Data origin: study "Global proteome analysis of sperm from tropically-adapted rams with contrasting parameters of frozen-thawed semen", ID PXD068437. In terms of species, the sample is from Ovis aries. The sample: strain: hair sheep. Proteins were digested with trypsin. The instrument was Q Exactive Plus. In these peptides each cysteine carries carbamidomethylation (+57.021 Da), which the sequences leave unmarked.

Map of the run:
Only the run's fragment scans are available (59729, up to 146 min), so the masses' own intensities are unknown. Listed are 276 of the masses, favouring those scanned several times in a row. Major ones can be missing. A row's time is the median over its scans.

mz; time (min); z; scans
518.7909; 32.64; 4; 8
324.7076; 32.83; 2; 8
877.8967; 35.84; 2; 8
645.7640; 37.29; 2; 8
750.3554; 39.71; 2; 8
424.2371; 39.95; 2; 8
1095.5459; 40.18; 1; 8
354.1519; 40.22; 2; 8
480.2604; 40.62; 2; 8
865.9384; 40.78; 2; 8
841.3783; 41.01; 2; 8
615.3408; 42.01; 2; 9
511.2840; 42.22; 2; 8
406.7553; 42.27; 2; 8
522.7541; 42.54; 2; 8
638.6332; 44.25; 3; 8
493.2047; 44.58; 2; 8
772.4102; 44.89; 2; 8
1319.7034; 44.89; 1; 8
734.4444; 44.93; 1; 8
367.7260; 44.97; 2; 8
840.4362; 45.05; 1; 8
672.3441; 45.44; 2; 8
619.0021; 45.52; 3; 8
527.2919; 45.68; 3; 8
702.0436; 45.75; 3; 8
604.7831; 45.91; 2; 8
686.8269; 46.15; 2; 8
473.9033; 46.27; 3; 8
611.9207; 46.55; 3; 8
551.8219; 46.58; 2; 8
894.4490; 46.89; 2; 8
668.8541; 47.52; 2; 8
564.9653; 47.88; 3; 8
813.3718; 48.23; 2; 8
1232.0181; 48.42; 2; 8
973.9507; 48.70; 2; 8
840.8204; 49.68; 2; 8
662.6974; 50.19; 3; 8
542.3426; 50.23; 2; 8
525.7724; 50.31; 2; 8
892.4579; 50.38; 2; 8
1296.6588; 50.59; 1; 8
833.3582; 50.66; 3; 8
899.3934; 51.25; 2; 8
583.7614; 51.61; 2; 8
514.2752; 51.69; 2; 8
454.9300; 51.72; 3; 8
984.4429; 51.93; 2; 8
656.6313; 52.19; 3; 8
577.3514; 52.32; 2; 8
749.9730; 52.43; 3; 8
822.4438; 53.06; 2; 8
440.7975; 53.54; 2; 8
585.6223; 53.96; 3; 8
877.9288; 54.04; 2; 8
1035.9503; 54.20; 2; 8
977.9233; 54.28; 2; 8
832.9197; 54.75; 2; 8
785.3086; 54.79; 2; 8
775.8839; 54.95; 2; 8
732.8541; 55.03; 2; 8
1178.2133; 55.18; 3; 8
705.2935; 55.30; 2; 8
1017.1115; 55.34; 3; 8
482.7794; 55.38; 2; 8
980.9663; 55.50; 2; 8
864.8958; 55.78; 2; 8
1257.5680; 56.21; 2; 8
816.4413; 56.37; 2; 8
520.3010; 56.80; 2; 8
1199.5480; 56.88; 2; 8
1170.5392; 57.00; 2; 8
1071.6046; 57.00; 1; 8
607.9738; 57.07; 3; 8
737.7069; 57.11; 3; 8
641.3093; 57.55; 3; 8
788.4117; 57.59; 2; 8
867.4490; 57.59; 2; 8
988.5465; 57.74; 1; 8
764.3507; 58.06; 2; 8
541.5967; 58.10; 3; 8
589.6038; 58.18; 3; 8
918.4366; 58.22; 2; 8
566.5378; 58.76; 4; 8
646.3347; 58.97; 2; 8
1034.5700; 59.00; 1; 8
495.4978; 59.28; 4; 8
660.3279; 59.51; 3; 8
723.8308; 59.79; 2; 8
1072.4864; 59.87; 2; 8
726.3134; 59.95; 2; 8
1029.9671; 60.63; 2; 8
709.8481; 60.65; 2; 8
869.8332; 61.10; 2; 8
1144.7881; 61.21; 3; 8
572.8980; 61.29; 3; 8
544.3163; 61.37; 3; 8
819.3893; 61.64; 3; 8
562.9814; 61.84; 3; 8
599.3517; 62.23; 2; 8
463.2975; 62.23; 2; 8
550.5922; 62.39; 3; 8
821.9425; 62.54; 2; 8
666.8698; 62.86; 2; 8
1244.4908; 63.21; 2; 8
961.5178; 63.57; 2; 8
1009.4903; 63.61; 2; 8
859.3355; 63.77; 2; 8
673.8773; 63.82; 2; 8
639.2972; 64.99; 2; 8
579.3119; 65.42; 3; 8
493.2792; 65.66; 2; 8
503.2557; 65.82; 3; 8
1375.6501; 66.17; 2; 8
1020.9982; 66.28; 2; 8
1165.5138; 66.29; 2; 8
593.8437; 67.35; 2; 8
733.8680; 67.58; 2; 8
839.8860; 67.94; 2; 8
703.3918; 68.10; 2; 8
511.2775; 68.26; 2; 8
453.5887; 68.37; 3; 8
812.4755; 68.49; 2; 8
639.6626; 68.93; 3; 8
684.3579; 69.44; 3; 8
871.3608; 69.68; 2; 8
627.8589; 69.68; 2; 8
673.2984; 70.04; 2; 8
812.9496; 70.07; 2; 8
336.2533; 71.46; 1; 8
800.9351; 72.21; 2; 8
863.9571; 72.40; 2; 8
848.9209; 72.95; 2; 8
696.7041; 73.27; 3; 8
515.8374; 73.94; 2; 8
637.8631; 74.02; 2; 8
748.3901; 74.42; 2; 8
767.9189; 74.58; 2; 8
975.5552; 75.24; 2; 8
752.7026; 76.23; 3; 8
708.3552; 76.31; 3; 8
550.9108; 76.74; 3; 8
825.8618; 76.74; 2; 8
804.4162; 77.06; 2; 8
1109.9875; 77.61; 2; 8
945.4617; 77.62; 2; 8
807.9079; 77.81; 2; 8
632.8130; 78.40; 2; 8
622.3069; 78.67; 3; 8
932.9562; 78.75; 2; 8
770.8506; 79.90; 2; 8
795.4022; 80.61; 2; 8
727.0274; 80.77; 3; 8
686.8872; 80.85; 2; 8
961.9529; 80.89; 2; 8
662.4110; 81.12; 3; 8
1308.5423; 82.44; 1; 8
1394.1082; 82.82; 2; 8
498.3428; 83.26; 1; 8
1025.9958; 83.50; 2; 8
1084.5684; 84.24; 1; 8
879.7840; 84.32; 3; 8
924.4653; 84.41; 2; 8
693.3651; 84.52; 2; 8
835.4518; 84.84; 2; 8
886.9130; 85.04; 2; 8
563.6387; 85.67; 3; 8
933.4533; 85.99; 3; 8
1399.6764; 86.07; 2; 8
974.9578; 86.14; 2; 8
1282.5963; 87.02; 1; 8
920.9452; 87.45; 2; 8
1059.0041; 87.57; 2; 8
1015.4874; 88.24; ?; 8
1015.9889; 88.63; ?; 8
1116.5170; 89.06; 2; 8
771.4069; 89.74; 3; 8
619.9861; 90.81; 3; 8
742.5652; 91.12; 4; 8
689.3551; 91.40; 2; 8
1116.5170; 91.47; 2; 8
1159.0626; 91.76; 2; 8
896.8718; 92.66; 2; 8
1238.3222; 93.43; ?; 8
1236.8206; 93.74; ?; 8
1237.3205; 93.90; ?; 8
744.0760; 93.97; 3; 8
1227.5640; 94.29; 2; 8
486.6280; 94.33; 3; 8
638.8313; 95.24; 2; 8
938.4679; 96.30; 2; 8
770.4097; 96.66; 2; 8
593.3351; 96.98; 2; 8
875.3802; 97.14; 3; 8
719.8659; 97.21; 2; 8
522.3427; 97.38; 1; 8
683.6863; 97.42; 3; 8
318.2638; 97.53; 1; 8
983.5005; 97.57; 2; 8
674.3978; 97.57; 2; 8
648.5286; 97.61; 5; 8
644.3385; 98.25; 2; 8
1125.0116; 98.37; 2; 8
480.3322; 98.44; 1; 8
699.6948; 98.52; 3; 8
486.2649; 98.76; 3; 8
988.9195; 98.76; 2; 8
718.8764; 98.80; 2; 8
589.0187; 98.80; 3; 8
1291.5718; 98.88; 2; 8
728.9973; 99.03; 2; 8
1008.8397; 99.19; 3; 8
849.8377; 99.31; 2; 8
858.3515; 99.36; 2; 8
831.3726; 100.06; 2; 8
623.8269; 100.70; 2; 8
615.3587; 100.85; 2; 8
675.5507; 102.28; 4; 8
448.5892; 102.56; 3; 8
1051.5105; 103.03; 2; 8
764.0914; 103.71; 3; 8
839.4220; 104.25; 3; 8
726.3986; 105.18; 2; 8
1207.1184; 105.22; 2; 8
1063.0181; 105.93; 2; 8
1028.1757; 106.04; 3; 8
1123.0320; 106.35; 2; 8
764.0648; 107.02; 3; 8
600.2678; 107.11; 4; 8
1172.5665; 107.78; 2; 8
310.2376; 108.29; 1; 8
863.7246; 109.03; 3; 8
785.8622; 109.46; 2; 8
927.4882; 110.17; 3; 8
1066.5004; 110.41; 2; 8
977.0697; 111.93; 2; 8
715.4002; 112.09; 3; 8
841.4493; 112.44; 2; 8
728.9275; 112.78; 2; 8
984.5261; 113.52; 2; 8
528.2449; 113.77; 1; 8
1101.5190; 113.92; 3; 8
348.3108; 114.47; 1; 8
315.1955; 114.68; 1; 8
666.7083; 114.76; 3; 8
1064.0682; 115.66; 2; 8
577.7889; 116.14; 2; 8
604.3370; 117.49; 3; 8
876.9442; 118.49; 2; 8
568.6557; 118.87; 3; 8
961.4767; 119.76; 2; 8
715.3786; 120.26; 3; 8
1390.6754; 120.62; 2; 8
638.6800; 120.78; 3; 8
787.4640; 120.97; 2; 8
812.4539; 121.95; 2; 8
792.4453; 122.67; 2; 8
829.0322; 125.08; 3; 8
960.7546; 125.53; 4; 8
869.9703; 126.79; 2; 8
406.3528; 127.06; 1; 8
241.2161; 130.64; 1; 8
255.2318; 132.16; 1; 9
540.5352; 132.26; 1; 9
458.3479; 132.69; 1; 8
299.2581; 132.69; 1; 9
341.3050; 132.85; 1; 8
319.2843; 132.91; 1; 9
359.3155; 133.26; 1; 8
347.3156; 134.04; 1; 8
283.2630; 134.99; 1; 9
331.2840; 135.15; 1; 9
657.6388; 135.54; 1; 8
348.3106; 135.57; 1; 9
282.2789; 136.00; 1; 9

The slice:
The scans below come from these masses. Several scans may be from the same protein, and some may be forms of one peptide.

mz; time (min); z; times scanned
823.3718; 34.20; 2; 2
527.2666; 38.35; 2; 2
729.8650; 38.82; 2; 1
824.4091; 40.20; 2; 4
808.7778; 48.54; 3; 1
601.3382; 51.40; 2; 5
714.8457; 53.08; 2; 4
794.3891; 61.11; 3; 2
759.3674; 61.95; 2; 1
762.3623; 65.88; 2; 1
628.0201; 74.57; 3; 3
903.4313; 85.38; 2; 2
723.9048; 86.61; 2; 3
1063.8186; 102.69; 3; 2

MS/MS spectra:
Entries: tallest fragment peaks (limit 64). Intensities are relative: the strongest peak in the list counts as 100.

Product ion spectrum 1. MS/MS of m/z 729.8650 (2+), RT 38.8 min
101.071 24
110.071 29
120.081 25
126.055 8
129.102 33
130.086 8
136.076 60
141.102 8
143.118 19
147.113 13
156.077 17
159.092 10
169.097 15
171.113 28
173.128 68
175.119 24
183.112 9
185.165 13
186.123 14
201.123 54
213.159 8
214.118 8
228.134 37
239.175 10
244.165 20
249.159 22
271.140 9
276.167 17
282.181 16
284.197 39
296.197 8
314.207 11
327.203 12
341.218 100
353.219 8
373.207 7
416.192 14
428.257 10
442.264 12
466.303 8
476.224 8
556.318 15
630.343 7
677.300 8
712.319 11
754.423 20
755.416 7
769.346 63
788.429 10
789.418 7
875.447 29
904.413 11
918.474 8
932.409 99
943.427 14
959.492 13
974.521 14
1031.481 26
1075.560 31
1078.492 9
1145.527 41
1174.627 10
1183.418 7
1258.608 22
Identified fragments: [(175.119, "y1 +R"), (276.167, "y2 +T"), (712.319, "y6"), (769.346, "y7 +G"), (932.409, "y8 +Y"), (1031.481, "y9 +V"), (1145.527, "y10 +N"), (1258.608, "y11 +L"), (201.123, "b2 +TV"), (314.207, "b3 +L"), (183.112, "b2-18"), (296.197, "b3-18"), (173.128, "a2"), (327.203, "internal-VLN"), (136.076, "Y immonium")]
Peptide: TVLNVYGGYSETR [secure]
From: EF-hand domain-containing family member C2 (JEQ12_019892, A0A835ZIR9)

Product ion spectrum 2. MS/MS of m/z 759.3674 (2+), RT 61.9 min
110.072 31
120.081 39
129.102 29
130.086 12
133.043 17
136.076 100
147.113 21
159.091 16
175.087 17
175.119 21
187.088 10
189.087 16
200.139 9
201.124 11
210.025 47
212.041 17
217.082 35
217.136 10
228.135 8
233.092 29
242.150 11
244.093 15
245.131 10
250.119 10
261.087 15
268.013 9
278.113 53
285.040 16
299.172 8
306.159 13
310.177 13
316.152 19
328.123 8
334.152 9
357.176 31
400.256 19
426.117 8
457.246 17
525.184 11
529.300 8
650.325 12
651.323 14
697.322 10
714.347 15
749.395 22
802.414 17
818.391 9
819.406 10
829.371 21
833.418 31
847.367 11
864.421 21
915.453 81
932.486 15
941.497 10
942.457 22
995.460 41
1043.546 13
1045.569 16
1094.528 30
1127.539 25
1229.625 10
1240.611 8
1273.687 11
Identified fragments: [(147.113, "y1 +K"), (310.177, "y2 +Y"), (457.246, "y3 +F"), (714.347, "y5 +QE"), (829.371, "y6 +D"), (942.457, "y7 +L"), (1127.539, "y9 +GQ"), (1240.611, "y10 +L"), (278.113, "b2 +YN"), (129.102, "y1-18"), (130.086, "y1-17"), (697.322, "y5-17"), (261.087, "b2-17"), (250.119, "a2"), (299.172, "internal-LGQ"), (357.176, "internal-QLD"), (120.081, "F immonium"), (136.076, "Y immonium")]
Peptide: YNLGQLDQEFYK [secure]
From: EF-hand domain-containing family member C2 (JEQ12_019892, A0A835ZIR9)
Likely interfering peptide: SEVMLMTEEWKPGEELQSR (3+, m/z 760.36): y1 175.119, b2 217.082, b3 316.152, y8 915.453, y9 1043.546, y10 1229.625

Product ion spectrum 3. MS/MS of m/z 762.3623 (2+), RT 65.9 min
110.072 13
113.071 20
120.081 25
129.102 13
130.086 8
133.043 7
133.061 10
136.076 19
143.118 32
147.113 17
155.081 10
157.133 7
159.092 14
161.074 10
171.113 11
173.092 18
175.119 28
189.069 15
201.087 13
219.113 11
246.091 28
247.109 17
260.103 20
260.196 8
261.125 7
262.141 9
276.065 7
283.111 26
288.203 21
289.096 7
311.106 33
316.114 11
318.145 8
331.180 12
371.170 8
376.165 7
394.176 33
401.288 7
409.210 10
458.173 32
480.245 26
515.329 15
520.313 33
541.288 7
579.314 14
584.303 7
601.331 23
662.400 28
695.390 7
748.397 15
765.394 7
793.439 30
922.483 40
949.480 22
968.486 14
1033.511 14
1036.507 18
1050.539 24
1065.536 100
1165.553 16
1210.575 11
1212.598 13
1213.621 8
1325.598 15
Identified fragments: [(147.113, "y1 +K"), (262.141, "y2 +D"), (409.210, "y3 +F"), (480.245, "y4 +A"), (579.314, "y5 +V"), (765.394, "y6 +W"), (949.480, "y8 +PS"), (1036.507, "y9 +S"), (1165.553, "y10 +E"), (189.069, "b2 +GM"), (246.091, "b3 +G"), (129.102, "y1-18"), (130.086, "y1-17"), (161.074, "a2"), (371.170, "internal-PSW"), (120.081, "F immonium"), (159.092, "W immonium")]
Peptide: GMGIESPSWVAFDK [secure]
From: EF-hand domain-containing family member C2 (JEQ12_019892, A0A835ZIR9)
Likely interfering peptide: M[Oxidation]YFPGYFPSELR (2+, m/z 761.86): y1 175.119, y2 288.203, b2 311.106, b3 458.173, y5 601.331, y6 748.397, y8 968.486, y9 1065.536, y10 1212.598

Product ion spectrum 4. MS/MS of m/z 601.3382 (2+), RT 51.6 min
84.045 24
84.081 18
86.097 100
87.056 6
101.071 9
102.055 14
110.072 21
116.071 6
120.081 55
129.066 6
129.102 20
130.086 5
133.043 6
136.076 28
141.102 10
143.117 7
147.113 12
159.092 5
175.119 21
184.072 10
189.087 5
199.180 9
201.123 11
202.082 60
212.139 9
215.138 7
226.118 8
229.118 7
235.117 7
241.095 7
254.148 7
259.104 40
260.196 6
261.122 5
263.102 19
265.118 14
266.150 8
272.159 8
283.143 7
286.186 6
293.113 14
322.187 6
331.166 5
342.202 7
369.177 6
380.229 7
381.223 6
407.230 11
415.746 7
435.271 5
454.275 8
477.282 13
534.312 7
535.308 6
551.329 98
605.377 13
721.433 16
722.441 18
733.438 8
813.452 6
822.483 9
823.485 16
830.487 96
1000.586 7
Identified fragments: [(175.119, "y1 +R"), (435.271, "y3 +FI"), (605.377, "y5 +GI"), (733.438, "y6 +Q"), (830.487, "y7 +P"), (415.746, "y7(2+)"), (1000.586, "y9 +GL"), (202.082, "b2 +NS"), (259.104, "b3 +G"), (407.230, "y7-17(2+)"), (535.308, "y10-18(2+)"), (184.072, "b2-18"), (241.095, "b3-18"), (87.056, "a1"), (226.118, "internal-PQ"), (84.045, "Q-17 immonium"), (86.097, "L/I immonium"), (101.071, "Q immonium"), (120.081, "F immonium")]
Peptide: NSGLPQGIFIR [secure]
From: EF-hand domain-containing family member C2 (JEQ12_019892, A0A835ZIR9)

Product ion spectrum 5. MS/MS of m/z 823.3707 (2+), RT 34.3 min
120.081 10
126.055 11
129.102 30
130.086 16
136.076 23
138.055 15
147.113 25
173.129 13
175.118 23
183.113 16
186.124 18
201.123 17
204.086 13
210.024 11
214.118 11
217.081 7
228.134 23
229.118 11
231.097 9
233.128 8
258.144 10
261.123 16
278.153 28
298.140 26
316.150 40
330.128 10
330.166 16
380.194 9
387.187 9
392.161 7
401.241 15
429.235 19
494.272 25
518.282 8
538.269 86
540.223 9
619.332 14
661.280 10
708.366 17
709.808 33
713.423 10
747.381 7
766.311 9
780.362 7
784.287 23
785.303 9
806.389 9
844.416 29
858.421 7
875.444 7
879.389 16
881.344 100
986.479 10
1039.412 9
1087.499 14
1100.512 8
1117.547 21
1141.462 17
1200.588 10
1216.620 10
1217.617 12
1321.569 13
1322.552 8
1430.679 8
Identified fragments: [(147.113, "y1 +K"), (278.153, "y2 +M"), (538.269, "y4 +PY"), (879.389, "y7 +PED"), (1039.412, "y8 +C"), (661.280, "y11(2+) +PGQ"), (709.808, "y12(2+) +P"), (228.134, "b2 +LN"), (129.102, "y1-18"), (130.086, "y1-17"), (261.123, "y2-17"), (380.194, "internal-PPGQ"), (392.161, "internal-PYM"), (540.223, "internal-PPGQC"), (136.076, "Y immonium")]
Peptide: LNPPGQCPEDPYMK [secure]
From: EF-hand domain-containing family member C2 (JEQ12_019892, A0A835ZIR9)

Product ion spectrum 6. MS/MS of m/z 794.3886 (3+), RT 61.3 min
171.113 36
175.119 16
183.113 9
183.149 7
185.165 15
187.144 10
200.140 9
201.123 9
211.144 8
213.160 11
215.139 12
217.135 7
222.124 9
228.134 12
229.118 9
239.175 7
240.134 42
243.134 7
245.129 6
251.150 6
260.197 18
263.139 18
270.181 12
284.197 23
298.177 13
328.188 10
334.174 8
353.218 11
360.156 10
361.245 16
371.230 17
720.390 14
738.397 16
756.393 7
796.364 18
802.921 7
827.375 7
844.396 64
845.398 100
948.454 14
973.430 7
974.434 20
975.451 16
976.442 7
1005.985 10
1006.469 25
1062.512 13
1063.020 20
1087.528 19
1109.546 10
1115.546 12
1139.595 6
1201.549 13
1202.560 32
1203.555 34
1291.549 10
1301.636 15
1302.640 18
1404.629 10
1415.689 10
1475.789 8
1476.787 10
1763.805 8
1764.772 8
Identified fragments: [(260.197, "y2 +LK"), (361.245, "y3 +T"), (720.390, "y6 +PFD"), (1109.546, "y9 +PYE"), (1475.789, "y12 +PLR"), (738.397, "y12(2+)"), (802.921, "y13(2+) +E"), (948.454, "y15(2+) +CM"), (1062.512, "y17(2+) +LD"), (371.230, "b3 +EKL"), (240.134, "b2-18"), (353.218, "b3-18"), (1063.020, "y17(2+)+i"), (1476.787, "y12+i")]
Peptide: EKLDCMEPLRPYEPFDTLK [secure]
From: EF-hand domain-containing family member C2 (JEQ12_019892, A0A835ZIR9)

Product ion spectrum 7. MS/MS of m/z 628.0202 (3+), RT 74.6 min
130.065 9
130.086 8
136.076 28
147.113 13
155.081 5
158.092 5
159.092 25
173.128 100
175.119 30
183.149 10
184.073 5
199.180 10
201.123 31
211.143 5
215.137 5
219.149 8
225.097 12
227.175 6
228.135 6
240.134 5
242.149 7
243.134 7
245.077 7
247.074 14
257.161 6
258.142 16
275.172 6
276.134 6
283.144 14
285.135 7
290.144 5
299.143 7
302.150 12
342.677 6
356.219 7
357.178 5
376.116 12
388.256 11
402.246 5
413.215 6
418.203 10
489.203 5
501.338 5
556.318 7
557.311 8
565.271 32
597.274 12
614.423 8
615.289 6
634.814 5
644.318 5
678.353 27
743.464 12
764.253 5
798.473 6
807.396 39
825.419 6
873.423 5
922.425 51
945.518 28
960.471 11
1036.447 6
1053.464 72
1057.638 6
Identified fragments: [(147.113, "y1 +K"), (275.172, "y2 +Q"), (388.256, "y3 +L"), (501.338, "y4 +I"), (614.423, "y5 +L"), (743.464, "y6 +E"), (1057.638, "y9 +SNI"), (225.097, "b2 +HS"), (615.289, "b5 +DKF"), (825.419, "b7 +PL"), (413.215, "b7(2+)"), (634.814, "b11(2+)"), (130.086, "y1-17"), (257.161, "y2-18"), (258.142, "y2-17"), (597.274, "b5-18"), (299.143, "b5-18(2+)")]
Peptide: HSDKFPLSNIELILQK [secure]
From: EF-hand domain-containing family member C2 (JEQ12_019892, A0A835ZIR9)

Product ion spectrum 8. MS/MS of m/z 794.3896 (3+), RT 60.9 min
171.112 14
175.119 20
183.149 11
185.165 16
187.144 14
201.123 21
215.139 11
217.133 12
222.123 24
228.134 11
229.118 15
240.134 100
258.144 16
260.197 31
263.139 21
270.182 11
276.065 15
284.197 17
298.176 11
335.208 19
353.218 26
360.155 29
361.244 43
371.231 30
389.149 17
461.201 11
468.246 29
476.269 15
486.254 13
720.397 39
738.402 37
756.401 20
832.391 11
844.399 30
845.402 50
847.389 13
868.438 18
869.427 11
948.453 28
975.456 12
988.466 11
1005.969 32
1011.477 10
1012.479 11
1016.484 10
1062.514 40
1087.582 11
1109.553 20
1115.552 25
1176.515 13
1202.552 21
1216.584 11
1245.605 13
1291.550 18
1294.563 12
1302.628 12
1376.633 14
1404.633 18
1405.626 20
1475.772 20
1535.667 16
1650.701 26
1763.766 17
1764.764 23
Same precursor as scan 6 and at about the same time. Shared peaks include scan 6's y2, y3, y6, y9, y12, y12(2+), y15(2+) and y17(2+).
Identified fragments: [(260.197, "y2 +LK"), (361.244, "y3 +T"), (476.269, "y4 +D"), (720.397, "y6 +PF"), (1012.479, "y8 +YE"), (1109.553, "y9 +P"), (1475.772, "y12 +PLR"), (738.402, "y12(2+)"), (868.438, "y14(2+) +ME"), (948.453, "y15(2+) +C"), (1005.969, "y16(2+) +D"), (1062.514, "y17(2+) +L"), (258.144, "b2 +EK"), (371.231, "b3 +L"), (486.254, "b4 +D"), (240.134, "b2-18"), (353.218, "b3-18"), (468.246, "b4-18"), (187.144, "internal-TL-28"), (201.123, "internal-LD-28"), (215.139, "internal-TL"), (229.118, "internal-LD"), (276.065, "internal-DC"), (360.155, "internal-PFD"), (389.149, "internal-LDC"), (461.201, "internal-PFDT"), (756.401, "internal-PLRPYE")]
Peptide: EKLDCMEPLRPYEPFDTLK [secure]
From: EF-hand domain-containing family member C2 (JEQ12_019892, A0A835ZIR9)

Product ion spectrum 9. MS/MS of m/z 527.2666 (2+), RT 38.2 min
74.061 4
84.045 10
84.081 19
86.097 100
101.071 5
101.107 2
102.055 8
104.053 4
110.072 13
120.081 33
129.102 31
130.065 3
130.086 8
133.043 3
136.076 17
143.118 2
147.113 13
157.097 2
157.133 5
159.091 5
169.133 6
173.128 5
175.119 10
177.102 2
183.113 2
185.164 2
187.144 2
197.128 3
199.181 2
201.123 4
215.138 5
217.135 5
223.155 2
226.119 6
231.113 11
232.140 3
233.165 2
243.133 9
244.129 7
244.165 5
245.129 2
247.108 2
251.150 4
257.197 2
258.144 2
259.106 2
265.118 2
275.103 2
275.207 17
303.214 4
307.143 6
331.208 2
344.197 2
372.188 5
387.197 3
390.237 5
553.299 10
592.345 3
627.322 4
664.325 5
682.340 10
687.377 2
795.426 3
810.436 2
Identified fragments: [(147.113, "y1 +K"), (275.207, "y2 +K"), (390.237, "y3 +D"), (553.299, "y4 +Y"), (682.340, "y5 +E"), (795.426, "y6 +L"), (259.106, "b2 +[Gln->pyro-Glu]-QF"), (372.188, "b3 +L"), (129.102, "y1-18"), (130.086, "y1-17"), (257.197, "y2-18"), (664.325, "y5-18"), (84.045, "a1"), (231.113, "a2"), (344.197, "a3"), (215.138, "internal-LE-28"), (243.133, "internal-LE"), (244.129, "internal-DK"), (84.081, "K-17 immonium"), (86.097, "L/I immonium"), (101.071, "Q immonium"), (101.107, "K immonium"), (102.055, "E immonium"), (120.081, "F immonium"), (136.076, "Y immonium")]
Peptide: [Gln->pyro-Glu]-QFLEYDKK [secure]
From: EF-hand domain-containing family member C2 (JEQ12_019892, A0A835ZIR9)

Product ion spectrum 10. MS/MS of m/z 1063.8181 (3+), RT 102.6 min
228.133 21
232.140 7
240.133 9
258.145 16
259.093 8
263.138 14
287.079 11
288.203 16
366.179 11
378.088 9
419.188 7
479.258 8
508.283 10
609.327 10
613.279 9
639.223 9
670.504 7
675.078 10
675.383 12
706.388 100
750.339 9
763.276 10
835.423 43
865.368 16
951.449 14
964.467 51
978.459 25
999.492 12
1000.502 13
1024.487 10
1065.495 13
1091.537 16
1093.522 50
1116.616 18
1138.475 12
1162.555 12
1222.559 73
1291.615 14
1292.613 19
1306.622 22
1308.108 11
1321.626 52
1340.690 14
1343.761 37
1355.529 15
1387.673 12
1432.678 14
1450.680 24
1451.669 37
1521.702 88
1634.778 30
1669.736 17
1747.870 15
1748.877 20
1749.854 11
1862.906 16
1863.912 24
Identified fragments: [(288.203, "y2 +IR"), (508.283, "y4 +GY"), (609.327, "y5 +T"), (706.388, "y6 +P"), (835.423, "y7 +E"), (964.467, "y8 +E"), (1093.522, "y9 +E"), (1222.559, "y10 +E"), (1321.626, "y11 +V"), (1450.680, "y12 +E"), (1521.702, "y13 +A"), (1634.778, "y14 +I"), (1747.870, "y15 +L"), (1862.906, "y16 +D"), (1000.502, "y17(2+) +H"), (1306.622, "y23(2+)"), (258.145, "b3 +SLG"), (1432.678, "y12-18"), (240.133, "b3-18"), (259.093, "internal-EE"), (366.179, "internal-LHD"), (378.088, "internal-GCC"), (479.258, "internal-LHDL"), (613.279, "internal-PSEGEL"), (1748.877, "y15+i"), (1863.912, "y16+i")]
Peptide: SLGCCPSEGELHDLIAEVEEEEPTGYIR [secure]
From: EF-hand domain-containing protein (JEQ12_003625, A0A835ZUQ6)

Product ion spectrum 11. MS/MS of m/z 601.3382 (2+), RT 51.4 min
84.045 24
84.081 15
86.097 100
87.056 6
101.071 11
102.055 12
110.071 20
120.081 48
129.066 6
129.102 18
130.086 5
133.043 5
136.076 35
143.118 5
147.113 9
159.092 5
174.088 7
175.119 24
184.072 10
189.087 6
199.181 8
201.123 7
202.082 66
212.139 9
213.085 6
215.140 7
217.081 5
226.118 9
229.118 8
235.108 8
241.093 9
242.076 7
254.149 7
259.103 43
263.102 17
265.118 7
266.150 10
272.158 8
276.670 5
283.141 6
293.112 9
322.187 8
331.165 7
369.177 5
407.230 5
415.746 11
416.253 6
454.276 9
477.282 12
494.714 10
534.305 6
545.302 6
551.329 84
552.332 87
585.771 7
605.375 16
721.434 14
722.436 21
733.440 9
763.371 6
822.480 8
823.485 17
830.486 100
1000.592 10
The same precursor as scan 4 and at about the same time. Recurring here: scan 4's b2, b3, y1, y5, y6, y7, y7(2+) and y9.
Identified fragments: [(175.119, "y1 +R"), (605.375, "y5"), (733.440, "y6 +Q"), (830.486, "y7 +P"), (415.746, "y7(2+)"), (1000.592, "y9 +GL"), (202.082, "b2 +NS"), (259.103, "b3 +G"), (407.230, "y7-17(2+)"), (184.072, "b2-18"), (241.093, "b3-18"), (242.076, "b3-17"), (87.056, "a1"), (174.088, "a2"), (226.118, "internal-PQ"), (283.141, "internal-PQG"), (84.045, "Q-17 immonium"), (86.097, "L/I immonium"), (101.071, "Q immonium"), (120.081, "F immonium")]
Peptide: NSGLPQGIFIR [secure]
From: EF-hand domain-containing family member C2 (JEQ12_019892, A0A835ZIR9)

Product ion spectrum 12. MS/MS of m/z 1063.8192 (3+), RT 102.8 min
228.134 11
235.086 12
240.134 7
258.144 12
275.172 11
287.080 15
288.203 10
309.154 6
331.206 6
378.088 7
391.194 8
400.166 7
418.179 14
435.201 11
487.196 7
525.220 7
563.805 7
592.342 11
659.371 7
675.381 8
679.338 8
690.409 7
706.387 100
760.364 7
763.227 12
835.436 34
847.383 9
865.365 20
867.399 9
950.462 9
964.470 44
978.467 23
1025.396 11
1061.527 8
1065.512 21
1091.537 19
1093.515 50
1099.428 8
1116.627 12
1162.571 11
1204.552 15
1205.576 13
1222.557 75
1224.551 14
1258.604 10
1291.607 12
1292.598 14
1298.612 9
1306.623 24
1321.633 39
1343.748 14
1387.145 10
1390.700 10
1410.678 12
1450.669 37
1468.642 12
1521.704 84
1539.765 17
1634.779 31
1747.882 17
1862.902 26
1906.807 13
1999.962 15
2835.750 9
The same precursor as scan 10 and at about the same time. Shared peaks include that scan's y10, y11, y12, y13, y14, y15, y16 and y23(2+).
Identified fragments: [(288.203, "y2 +IR"), (706.387, "y6"), (835.436, "y7 +E"), (964.470, "y8 +E"), (1093.515, "y9 +E"), (1222.557, "y10 +E"), (1321.633, "y11 +V"), (1450.669, "y12 +E"), (1521.704, "y13 +A"), (1634.779, "y14 +I"), (1747.882, "y15 +L"), (1862.902, "y16 +D"), (1999.962, "y17 +H"), (1306.623, "y23(2+)"), (258.144, "b3 +SLG"), (418.179, "b4 +C"), (1204.552, "y10-18"), (1205.576, "y21-18(2+)"), (240.134, "b3-18"), (400.166, "b4-18"), (378.088, "internal-GCC")]
Peptide: SLGCCPSEGELHDLIAEVEEEEPTGYIR [secure]
From: EF-hand domain-containing protein (JEQ12_003625, A0A835ZUQ6)

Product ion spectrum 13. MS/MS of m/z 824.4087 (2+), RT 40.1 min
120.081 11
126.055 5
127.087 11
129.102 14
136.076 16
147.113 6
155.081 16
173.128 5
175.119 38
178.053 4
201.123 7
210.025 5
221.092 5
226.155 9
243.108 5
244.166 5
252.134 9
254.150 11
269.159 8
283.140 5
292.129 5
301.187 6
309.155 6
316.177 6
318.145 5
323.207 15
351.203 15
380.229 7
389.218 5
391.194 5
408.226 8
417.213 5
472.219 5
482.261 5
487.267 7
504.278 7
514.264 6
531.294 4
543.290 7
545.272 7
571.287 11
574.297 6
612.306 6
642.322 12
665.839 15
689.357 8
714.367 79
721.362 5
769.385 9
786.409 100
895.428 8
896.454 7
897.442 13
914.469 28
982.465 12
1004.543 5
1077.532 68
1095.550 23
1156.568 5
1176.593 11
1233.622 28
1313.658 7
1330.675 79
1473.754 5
Identified fragments: [(175.119, "y1 +R"), (391.194, "y3 +TD"), (504.278, "y4 +L"), (689.357, "y6 +GQ"), (786.409, "y7 +P"), (914.469, "y8 +Q"), (1077.532, "y9 +Y"), (1176.593, "y10 +V"), (1233.622, "y11 +G"), (1330.675, "y12 +P"), (665.839, "y12(2+)"), (714.367, "y13(2+) +P"), (221.092, "b2 +YG"), (318.145, "b3 +P"), (472.219, "b5 +PG"), (571.287, "b6 +V"), (769.385, "y7-17"), (896.454, "y8-18"), (897.442, "y8-17"), (1313.658, "y12-17"), (543.290, "a6"), (127.087, "internal-GP-28"), (155.081, "internal-GP"), (252.134, "internal-GPP"), (254.150, "internal-PGV"), (283.140, "internal-QPG"), (292.129, "internal-YQ"), (309.155, "internal-GPPG"), (351.203, "internal-PPGV"), (417.213, "internal-PGVY"), (514.264, "internal-PPGVY"), (545.272, "internal-PGVYQ"), (642.322, "internal-PPGVYQ"), (136.076, "Y immonium")]
Peptide: YGPPGVYQPGQLTDR [secure]
From: EF-hand domain-containing family member C2 (JEQ12_019892, A0A835ZIR9)

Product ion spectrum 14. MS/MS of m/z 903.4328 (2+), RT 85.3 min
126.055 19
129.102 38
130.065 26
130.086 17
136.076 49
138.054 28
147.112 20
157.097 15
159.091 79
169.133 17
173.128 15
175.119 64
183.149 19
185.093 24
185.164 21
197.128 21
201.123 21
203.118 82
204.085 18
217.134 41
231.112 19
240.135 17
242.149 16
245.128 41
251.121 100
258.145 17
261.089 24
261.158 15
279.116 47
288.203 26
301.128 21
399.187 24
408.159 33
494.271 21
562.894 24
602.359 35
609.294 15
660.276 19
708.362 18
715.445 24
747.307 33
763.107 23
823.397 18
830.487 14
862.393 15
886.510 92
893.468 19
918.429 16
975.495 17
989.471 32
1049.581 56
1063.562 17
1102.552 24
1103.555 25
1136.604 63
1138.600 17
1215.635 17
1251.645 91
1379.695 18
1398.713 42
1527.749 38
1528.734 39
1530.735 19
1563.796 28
Identified fragments: [(175.119, "y1 +R"), (288.203, "y2 +L"), (602.359, "y5 +SNI"), (715.445, "y6 +I"), (886.510, "y8 +GN"), (1049.581, "y9 +Y"), (1136.604, "y10 +S"), (1251.645, "y11 +D"), (1398.713, "y12 +F"), (1527.749, "y13 +E"), (279.116, "b2 +FM"), (408.159, "b3 +E"), (251.121, "a2"), (136.076, "Y immonium")]
Peptide: FMEFDSYGNISNILR [secure]
From: EF-hand domain-containing family member C2 (JEQ12_019892, A0A835ZIR9)

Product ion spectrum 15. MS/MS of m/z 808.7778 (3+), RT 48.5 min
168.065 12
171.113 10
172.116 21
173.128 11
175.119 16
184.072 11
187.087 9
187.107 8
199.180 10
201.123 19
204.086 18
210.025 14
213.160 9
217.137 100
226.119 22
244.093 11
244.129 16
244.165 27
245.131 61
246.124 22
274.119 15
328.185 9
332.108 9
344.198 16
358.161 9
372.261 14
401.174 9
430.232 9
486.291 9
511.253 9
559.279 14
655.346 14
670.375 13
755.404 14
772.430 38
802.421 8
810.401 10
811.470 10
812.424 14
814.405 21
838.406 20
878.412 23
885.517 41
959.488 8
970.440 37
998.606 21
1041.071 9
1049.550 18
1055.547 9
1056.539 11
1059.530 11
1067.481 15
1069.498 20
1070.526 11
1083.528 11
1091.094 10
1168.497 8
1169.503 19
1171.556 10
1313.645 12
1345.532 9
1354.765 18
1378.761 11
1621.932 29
Identified fragments: [(244.165, "y2 +PK"), (372.261, "y3 +K"), (772.430, "y7"), (885.517, "y8 +L"), (998.606, "y9 +L"), (1354.765, "y13"), (1621.932, "y16 +PGI"), (811.470, "y16(2+)"), (1041.071, "y20(2+)"), (245.131, "b2 +ML"), (344.198, "b3 +V"), (1313.645, "b13"), (1091.094, "b21(2+)"), (755.404, "y7-17"), (217.137, "a2"), (244.093, "internal-GGE"), (332.108, "internal-SED"), (511.253, "internal-PGIGGE")]
Peptide: MLVSEDKPGIGGELLLGQNTKPK [probable]
From: EF-hand domain-containing family member C2 (JEQ12_019892, A0A835ZIR9)

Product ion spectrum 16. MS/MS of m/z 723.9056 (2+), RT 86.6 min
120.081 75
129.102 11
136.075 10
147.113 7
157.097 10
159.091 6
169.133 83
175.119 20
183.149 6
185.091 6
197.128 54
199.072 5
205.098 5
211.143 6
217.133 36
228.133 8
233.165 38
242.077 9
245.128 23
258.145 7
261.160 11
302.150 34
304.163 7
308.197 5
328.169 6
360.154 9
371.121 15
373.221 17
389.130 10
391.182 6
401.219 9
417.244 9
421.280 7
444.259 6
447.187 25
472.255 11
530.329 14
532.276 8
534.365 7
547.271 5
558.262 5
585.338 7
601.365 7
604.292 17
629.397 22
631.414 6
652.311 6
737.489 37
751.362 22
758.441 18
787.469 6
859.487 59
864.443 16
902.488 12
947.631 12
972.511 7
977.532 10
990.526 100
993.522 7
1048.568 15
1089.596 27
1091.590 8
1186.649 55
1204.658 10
Identified fragments: [(175.119, "y1 +R"), (304.163, "y2 +E"), (417.244, "y3 +L"), (530.329, "y4 +L"), (629.397, "y5 +V"), (758.441, "y6 +E"), (859.487, "y7 +T"), (990.526, "y8 +M"), (1089.596, "y9 +V"), (1186.649, "y10 +P"), (261.160, "b2 +FL"), (972.511, "y8-18"), (233.165, "a2"), (169.133, "internal-PV-28"), (183.149, "internal-LP-28"), (197.128, "internal-PV"), (211.143, "internal-LP"), (328.169, "internal-PVM"), (558.262, "internal-PVMTE"), (120.081, "F immonium")]
Peptide: FLPVMTEVLLER [secure]
From: EF-hand domain-containing protein (JEQ12_003625, A0A835ZUQ6)

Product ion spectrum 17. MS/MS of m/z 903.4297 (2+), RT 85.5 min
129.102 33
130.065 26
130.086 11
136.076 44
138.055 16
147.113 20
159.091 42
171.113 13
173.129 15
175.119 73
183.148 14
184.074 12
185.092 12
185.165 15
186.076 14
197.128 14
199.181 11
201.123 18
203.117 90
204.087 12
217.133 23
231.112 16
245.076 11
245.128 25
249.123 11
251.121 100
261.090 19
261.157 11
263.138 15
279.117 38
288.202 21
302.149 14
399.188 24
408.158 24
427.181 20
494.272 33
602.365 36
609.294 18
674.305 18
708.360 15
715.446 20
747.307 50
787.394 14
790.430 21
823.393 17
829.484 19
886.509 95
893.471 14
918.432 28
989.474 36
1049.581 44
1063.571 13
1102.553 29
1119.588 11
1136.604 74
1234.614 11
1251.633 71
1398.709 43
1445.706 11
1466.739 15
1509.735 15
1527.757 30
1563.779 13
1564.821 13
The same precursor as scan 14 and at about the same time. Shared peaks include that scan's y5, y6, y8, y9, y10, y11, y12 and y13.
Identified fragments: [(175.119, "y1 +R"), (288.202, "y2 +L"), (602.365, "y5 +SNI"), (715.446, "y6 +I"), (829.484, "y7 +N"), (886.509, "y8 +G"), (1049.581, "y9 +Y"), (1136.604, "y10 +S"), (1251.633, "y11 +D"), (1398.709, "y12 +F"), (1527.757, "y13 +E"), (279.117, "b2 +FM"), (408.158, "b3 +E"), (1119.588, "y10-17"), (1234.614, "y11-17"), (1509.735, "y13-18"), (251.121, "a2"), (173.129, "internal-IS-28"), (201.123, "internal-IS"), (261.090, "internal-ME"), (136.076, "Y immonium")]
Peptide: FMEFDSYGNISNILR [secure]
From: EF-hand domain-containing family member C2 (JEQ12_019892, A0A835ZIR9)

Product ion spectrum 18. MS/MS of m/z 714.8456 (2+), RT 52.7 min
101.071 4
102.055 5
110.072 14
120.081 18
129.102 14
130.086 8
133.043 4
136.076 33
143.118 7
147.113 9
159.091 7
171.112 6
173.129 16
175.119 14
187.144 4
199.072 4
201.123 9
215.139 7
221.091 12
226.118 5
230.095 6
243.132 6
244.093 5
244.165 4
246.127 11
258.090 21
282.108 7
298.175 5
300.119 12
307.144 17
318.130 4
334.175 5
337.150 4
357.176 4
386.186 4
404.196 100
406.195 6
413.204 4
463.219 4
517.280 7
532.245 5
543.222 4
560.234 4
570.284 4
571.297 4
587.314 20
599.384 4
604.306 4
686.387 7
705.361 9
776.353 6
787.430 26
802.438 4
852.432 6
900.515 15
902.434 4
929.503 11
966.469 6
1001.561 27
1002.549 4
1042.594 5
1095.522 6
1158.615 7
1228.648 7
Identified fragments: [(147.113, "y1 +K"), (307.144, "y2 +C"), (404.196, "y3 +P"), (517.280, "y4 +I"), (604.306, "y5 +S"), (705.361, "y6 +T"), (852.432, "y7 +F"), (966.469, "y8 +N"), (1095.522, "y9 +E"), (221.091, "b2 +YG"), (334.175, "b3 +I"), (463.219, "b4 +E"), (129.102, "y1-18"), (130.086, "y1-17"), (386.186, "y3-18"), (560.234, "b5-17"), (298.175, "internal-SIP"), (357.176, "internal-IEN"), (102.055, "E immonium"), (120.081, "F immonium"), (133.043, "C(cam) immonium"), (136.076, "Y immonium")]
Peptide: YGIENFTSIPCK [secure]
From: EF-hand domain-containing family member C2 (JEQ12_019892, A0A835ZIR9)

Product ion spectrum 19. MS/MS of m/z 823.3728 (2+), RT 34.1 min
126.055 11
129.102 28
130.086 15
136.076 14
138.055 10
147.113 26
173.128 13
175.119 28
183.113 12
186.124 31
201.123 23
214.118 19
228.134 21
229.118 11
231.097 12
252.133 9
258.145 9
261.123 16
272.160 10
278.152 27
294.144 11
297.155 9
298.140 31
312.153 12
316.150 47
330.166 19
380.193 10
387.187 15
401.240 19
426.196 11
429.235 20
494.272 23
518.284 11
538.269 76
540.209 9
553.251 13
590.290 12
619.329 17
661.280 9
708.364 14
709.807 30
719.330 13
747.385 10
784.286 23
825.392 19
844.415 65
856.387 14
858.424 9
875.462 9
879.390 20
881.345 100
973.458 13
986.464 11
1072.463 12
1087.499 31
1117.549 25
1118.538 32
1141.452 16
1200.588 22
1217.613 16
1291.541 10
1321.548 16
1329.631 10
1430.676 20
The same precursor as scan 5 and at about the same time. Recurring here: scan 5's b2, y1, y2, y4, y7, y11(2+) and y12(2+).
Identified fragments: [(147.113, "y1 +K"), (278.152, "y2 +M"), (538.269, "y4 +PY"), (879.390, "y7 +PED"), (1321.548, "y11"), (661.280, "y11(2+)"), (709.807, "y12(2+) +P"), (228.134, "b2 +LN"), (129.102, "y1-18"), (130.086, "y1-17"), (261.123, "y2-17"), (590.290, "b6-17"), (252.133, "internal-PPG"), (380.193, "internal-PPGQ"), (136.076, "Y immonium")]
Peptide: LNPPGQCPEDPYMK [probable]
From: EF-hand domain-containing family member C2 (JEQ12_019892, A0A835ZIR9)
Likely interfering peptide: VTDLVNQQQTLEEK (2+, m/z 822.93): b2 201.123, b3 316.150, b4 429.235, y4 518.284, y5 619.329, y6 747.385, y9 1117.549

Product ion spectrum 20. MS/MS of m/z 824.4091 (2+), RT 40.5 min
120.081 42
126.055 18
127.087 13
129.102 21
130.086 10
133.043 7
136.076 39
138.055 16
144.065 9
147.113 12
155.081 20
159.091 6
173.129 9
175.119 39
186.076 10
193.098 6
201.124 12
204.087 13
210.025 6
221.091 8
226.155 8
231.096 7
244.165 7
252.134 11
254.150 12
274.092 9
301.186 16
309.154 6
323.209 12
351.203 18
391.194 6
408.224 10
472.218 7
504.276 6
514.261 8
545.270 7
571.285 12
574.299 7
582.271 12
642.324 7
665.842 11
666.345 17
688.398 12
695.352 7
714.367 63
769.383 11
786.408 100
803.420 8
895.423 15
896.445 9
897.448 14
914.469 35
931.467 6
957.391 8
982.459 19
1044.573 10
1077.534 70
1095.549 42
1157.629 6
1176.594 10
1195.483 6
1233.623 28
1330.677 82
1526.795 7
The same precursor as scan 13 and at about the same time. Recurring here: that scan's y7, y8, y9, y10, y11, y12, y12(2+) and y13(2+).
Identified fragments: [(175.119, "y1 +R"), (391.194, "y3 +TD"), (504.276, "y4 +L"), (786.408, "y7 +PGQ"), (914.469, "y8 +Q"), (1077.534, "y9 +Y"), (1176.594, "y10 +V"), (1233.623, "y11 +G"), (1330.677, "y12 +P"), (665.842, "y12(2+)"), (714.367, "y13(2+) +P"), (221.091, "b2 +YG"), (472.218, "b5 +PPG"), (571.285, "b6 +V"), (769.383, "y7-17"), (896.445, "y8-18"), (897.448, "y8-17"), (193.098, "a2"), (127.087, "internal-GP-28"), (155.081, "internal-GP"), (252.134, "internal-GPP"), (254.150, "internal-PGV"), (309.154, "internal-GPPG"), (351.203, "internal-PPGV"), (545.270, "internal-PGVYQ"), (642.324, "internal-PPGVYQ"), (136.076, "Y immonium"), (666.345, "y12(2+)+i")]
Peptide: YGPPGVYQPGQLTDR [secure]
From: EF-hand domain-containing family member C2 (JEQ12_019892, A0A835ZIR9)

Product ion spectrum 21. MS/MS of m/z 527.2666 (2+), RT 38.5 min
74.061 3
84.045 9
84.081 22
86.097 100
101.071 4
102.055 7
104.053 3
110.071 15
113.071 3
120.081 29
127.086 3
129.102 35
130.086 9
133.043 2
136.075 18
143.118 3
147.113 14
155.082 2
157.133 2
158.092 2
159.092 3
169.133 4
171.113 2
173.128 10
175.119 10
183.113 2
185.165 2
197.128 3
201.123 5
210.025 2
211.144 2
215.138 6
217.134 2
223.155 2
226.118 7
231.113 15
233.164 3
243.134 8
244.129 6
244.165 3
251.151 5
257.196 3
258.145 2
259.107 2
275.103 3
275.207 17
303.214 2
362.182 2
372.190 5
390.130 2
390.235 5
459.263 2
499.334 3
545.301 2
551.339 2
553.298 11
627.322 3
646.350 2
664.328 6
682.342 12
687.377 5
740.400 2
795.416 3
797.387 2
Same precursor as scan 9 and at about the same time. Shared peaks include scan 9's b2, b3, y1, y2, y3, y4, y5 and y6.
Identified fragments: [(147.113, "y1 +K"), (275.207, "y2 +K"), (390.235, "y3 +D"), (553.298, "y4 +Y"), (682.342, "y5 +E"), (795.416, "y6 +L"), (259.107, "b2 +[Gln->pyro-Glu]-QF"), (372.190, "b3 +L"), (129.102, "y1-18"), (130.086, "y1-17"), (257.196, "y2-18"), (664.328, "y5-18"), (84.045, "a1"), (231.113, "a2"), (215.138, "internal-LE-28"), (243.134, "internal-LE"), (244.129, "internal-DK"), (84.081, "K-17 immonium"), (86.097, "L/I immonium"), (101.071, "Q immonium"), (102.055, "E immonium"), (120.081, "F immonium"), (136.075, "Y immonium")]
Peptide: [Gln->pyro-Glu]-QFLEYDKK [secure]
From: EF-hand domain-containing family member C2 (JEQ12_019892, A0A835ZIR9)

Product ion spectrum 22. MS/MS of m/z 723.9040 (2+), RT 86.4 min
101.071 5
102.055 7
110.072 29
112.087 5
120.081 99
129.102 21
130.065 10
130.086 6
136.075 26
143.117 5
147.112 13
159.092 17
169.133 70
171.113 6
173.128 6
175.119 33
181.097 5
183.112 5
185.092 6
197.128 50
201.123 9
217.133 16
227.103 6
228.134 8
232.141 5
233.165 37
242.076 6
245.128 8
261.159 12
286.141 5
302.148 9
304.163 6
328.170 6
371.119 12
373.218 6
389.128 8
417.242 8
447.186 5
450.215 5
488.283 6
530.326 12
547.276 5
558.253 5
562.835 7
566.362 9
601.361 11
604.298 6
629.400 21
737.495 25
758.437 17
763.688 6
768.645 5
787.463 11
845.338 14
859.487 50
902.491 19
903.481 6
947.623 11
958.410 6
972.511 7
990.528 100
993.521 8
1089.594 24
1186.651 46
The same precursor as scan 16 and at about the same time. Shared peaks include that scan's y3, y4, y5, y6, y7, y8, y9 and y10.
Identified fragments: [(175.119, "y1 +R"), (304.163, "y2 +E"), (417.242, "y3 +L"), (530.326, "y4 +L"), (629.400, "y5 +V"), (758.437, "y6 +E"), (859.487, "y7 +T"), (990.528, "y8 +M"), (1089.594, "y9 +V"), (1186.651, "y10 +P"), (261.159, "b2 +FL"), (972.511, "y8-18"), (233.165, "a2"), (169.133, "internal-PV-28"), (197.128, "internal-PV"), (328.170, "internal-PVM"), (102.055, "E immonium"), (112.087, "R-17 immonium"), (120.081, "F immonium")]
Peptide: FLPVMTEVLLER [secure]
From: EF-hand domain-containing protein (JEQ12_003625, A0A835ZUQ6)

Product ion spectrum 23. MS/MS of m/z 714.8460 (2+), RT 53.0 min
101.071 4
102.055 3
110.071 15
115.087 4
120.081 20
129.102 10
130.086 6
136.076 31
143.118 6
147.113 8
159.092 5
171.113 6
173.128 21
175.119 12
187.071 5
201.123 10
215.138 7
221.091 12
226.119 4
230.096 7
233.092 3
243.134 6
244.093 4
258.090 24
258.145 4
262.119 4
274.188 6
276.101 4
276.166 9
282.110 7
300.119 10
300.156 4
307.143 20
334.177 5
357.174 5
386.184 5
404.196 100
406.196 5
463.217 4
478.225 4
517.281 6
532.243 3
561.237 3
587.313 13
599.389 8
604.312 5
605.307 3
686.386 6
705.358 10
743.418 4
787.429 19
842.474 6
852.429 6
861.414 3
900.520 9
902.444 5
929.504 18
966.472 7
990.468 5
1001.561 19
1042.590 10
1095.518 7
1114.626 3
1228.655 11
The same precursor as scan 18 and at about the same time. Recurring here: that scan's y2, y3, y4, y5, y6, y7, y8 and y9.
Identified fragments: [(147.113, "y1 +K"), (307.143, "y2 +C"), (404.196, "y3 +P"), (517.281, "y4 +I"), (604.312, "y5 +S"), (705.358, "y6 +T"), (852.429, "y7 +F"), (966.472, "y8 +N"), (1095.518, "y9 +E"), (221.091, "b2 +YG"), (334.177, "b3 +I"), (463.217, "b4 +E"), (129.102, "y1-18"), (130.086, "y1-17"), (386.184, "y3-18"), (300.156, "internal-GIE"), (357.174, "internal-IEN"), (102.055, "E immonium"), (120.081, "F immonium"), (136.076, "Y immonium")]
Peptide: YGIENFTSIPCK [secure]
From: EF-hand domain-containing family member C2 (JEQ12_019892, A0A835ZIR9)

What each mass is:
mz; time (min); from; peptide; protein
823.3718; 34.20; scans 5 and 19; LNPPGQCPEDPYMK; EF-hand domain-containing family member C2 (A0A835ZIR9)
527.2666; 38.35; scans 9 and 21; [Gln->pyro-Glu]-QFLEYDKK; EF-hand domain-containing family member C2 (A0A835ZIR9)
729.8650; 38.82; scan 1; TVLNVYGGYSETR; EF-hand domain-containing family member C2 (A0A835ZIR9)
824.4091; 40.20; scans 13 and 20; YGPPGVYQPGQLTDR; EF-hand domain-containing family member C2 (A0A835ZIR9)
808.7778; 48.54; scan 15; MLVSEDKPGIGGELLLGQNTKPK; EF-hand domain-containing family member C2 (A0A835ZIR9)
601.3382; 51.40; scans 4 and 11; NSGLPQGIFIR; EF-hand domain-containing family member C2 (A0A835ZIR9)
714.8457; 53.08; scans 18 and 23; YGIENFTSIPCK; EF-hand domain-containing family member C2 (A0A835ZIR9)
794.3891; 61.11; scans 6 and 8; EKLDCMEPLRPYEPFDTLK; EF-hand domain-containing family member C2 (A0A835ZIR9)
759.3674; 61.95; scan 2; YNLGQLDQEFYK; EF-hand domain-containing family member C2 (A0A835ZIR9)
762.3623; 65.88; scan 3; GMGIESPSWVAFDK; EF-hand domain-containing family member C2 (A0A835ZIR9)
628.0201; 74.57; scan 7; HSDKFPLSNIELILQK; EF-hand domain-containing family member C2 (A0A835ZIR9)
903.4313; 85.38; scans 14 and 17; FMEFDSYGNISNILR; EF-hand domain-containing family member C2 (A0A835ZIR9)
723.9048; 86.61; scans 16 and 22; FLPVMTEVLLER; EF-hand domain-containing protein (A0A835ZUQ6)
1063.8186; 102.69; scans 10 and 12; SLGCCPSEGELHDLIAEVEEEEPTGYIR; EF-hand domain-containing protein (A0A835ZUQ6)

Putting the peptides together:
- Scans 1, 2, 3, 4, 5, 6, 7, 8, 9, 11, 13, 14, 15, 17, 18, 19, 20, 21 and 23: 12 peptides of EF-hand domain-containing family member C2 (JEQ12_019892, A0A835ZIR9). These scans cover residues 34-56, 63-76, 122-132, 185-198, 202-228, 287-314, 323-334, 368-379, 421-435 and 536-551 of its 757 residues.
- Scans 10, 12, 16 and 22: 2 peptides of EF-hand domain-containing protein (JEQ12_003625, A0A835ZUQ6). These scans cover residues 47-74 and 78-89 of its 510 residues.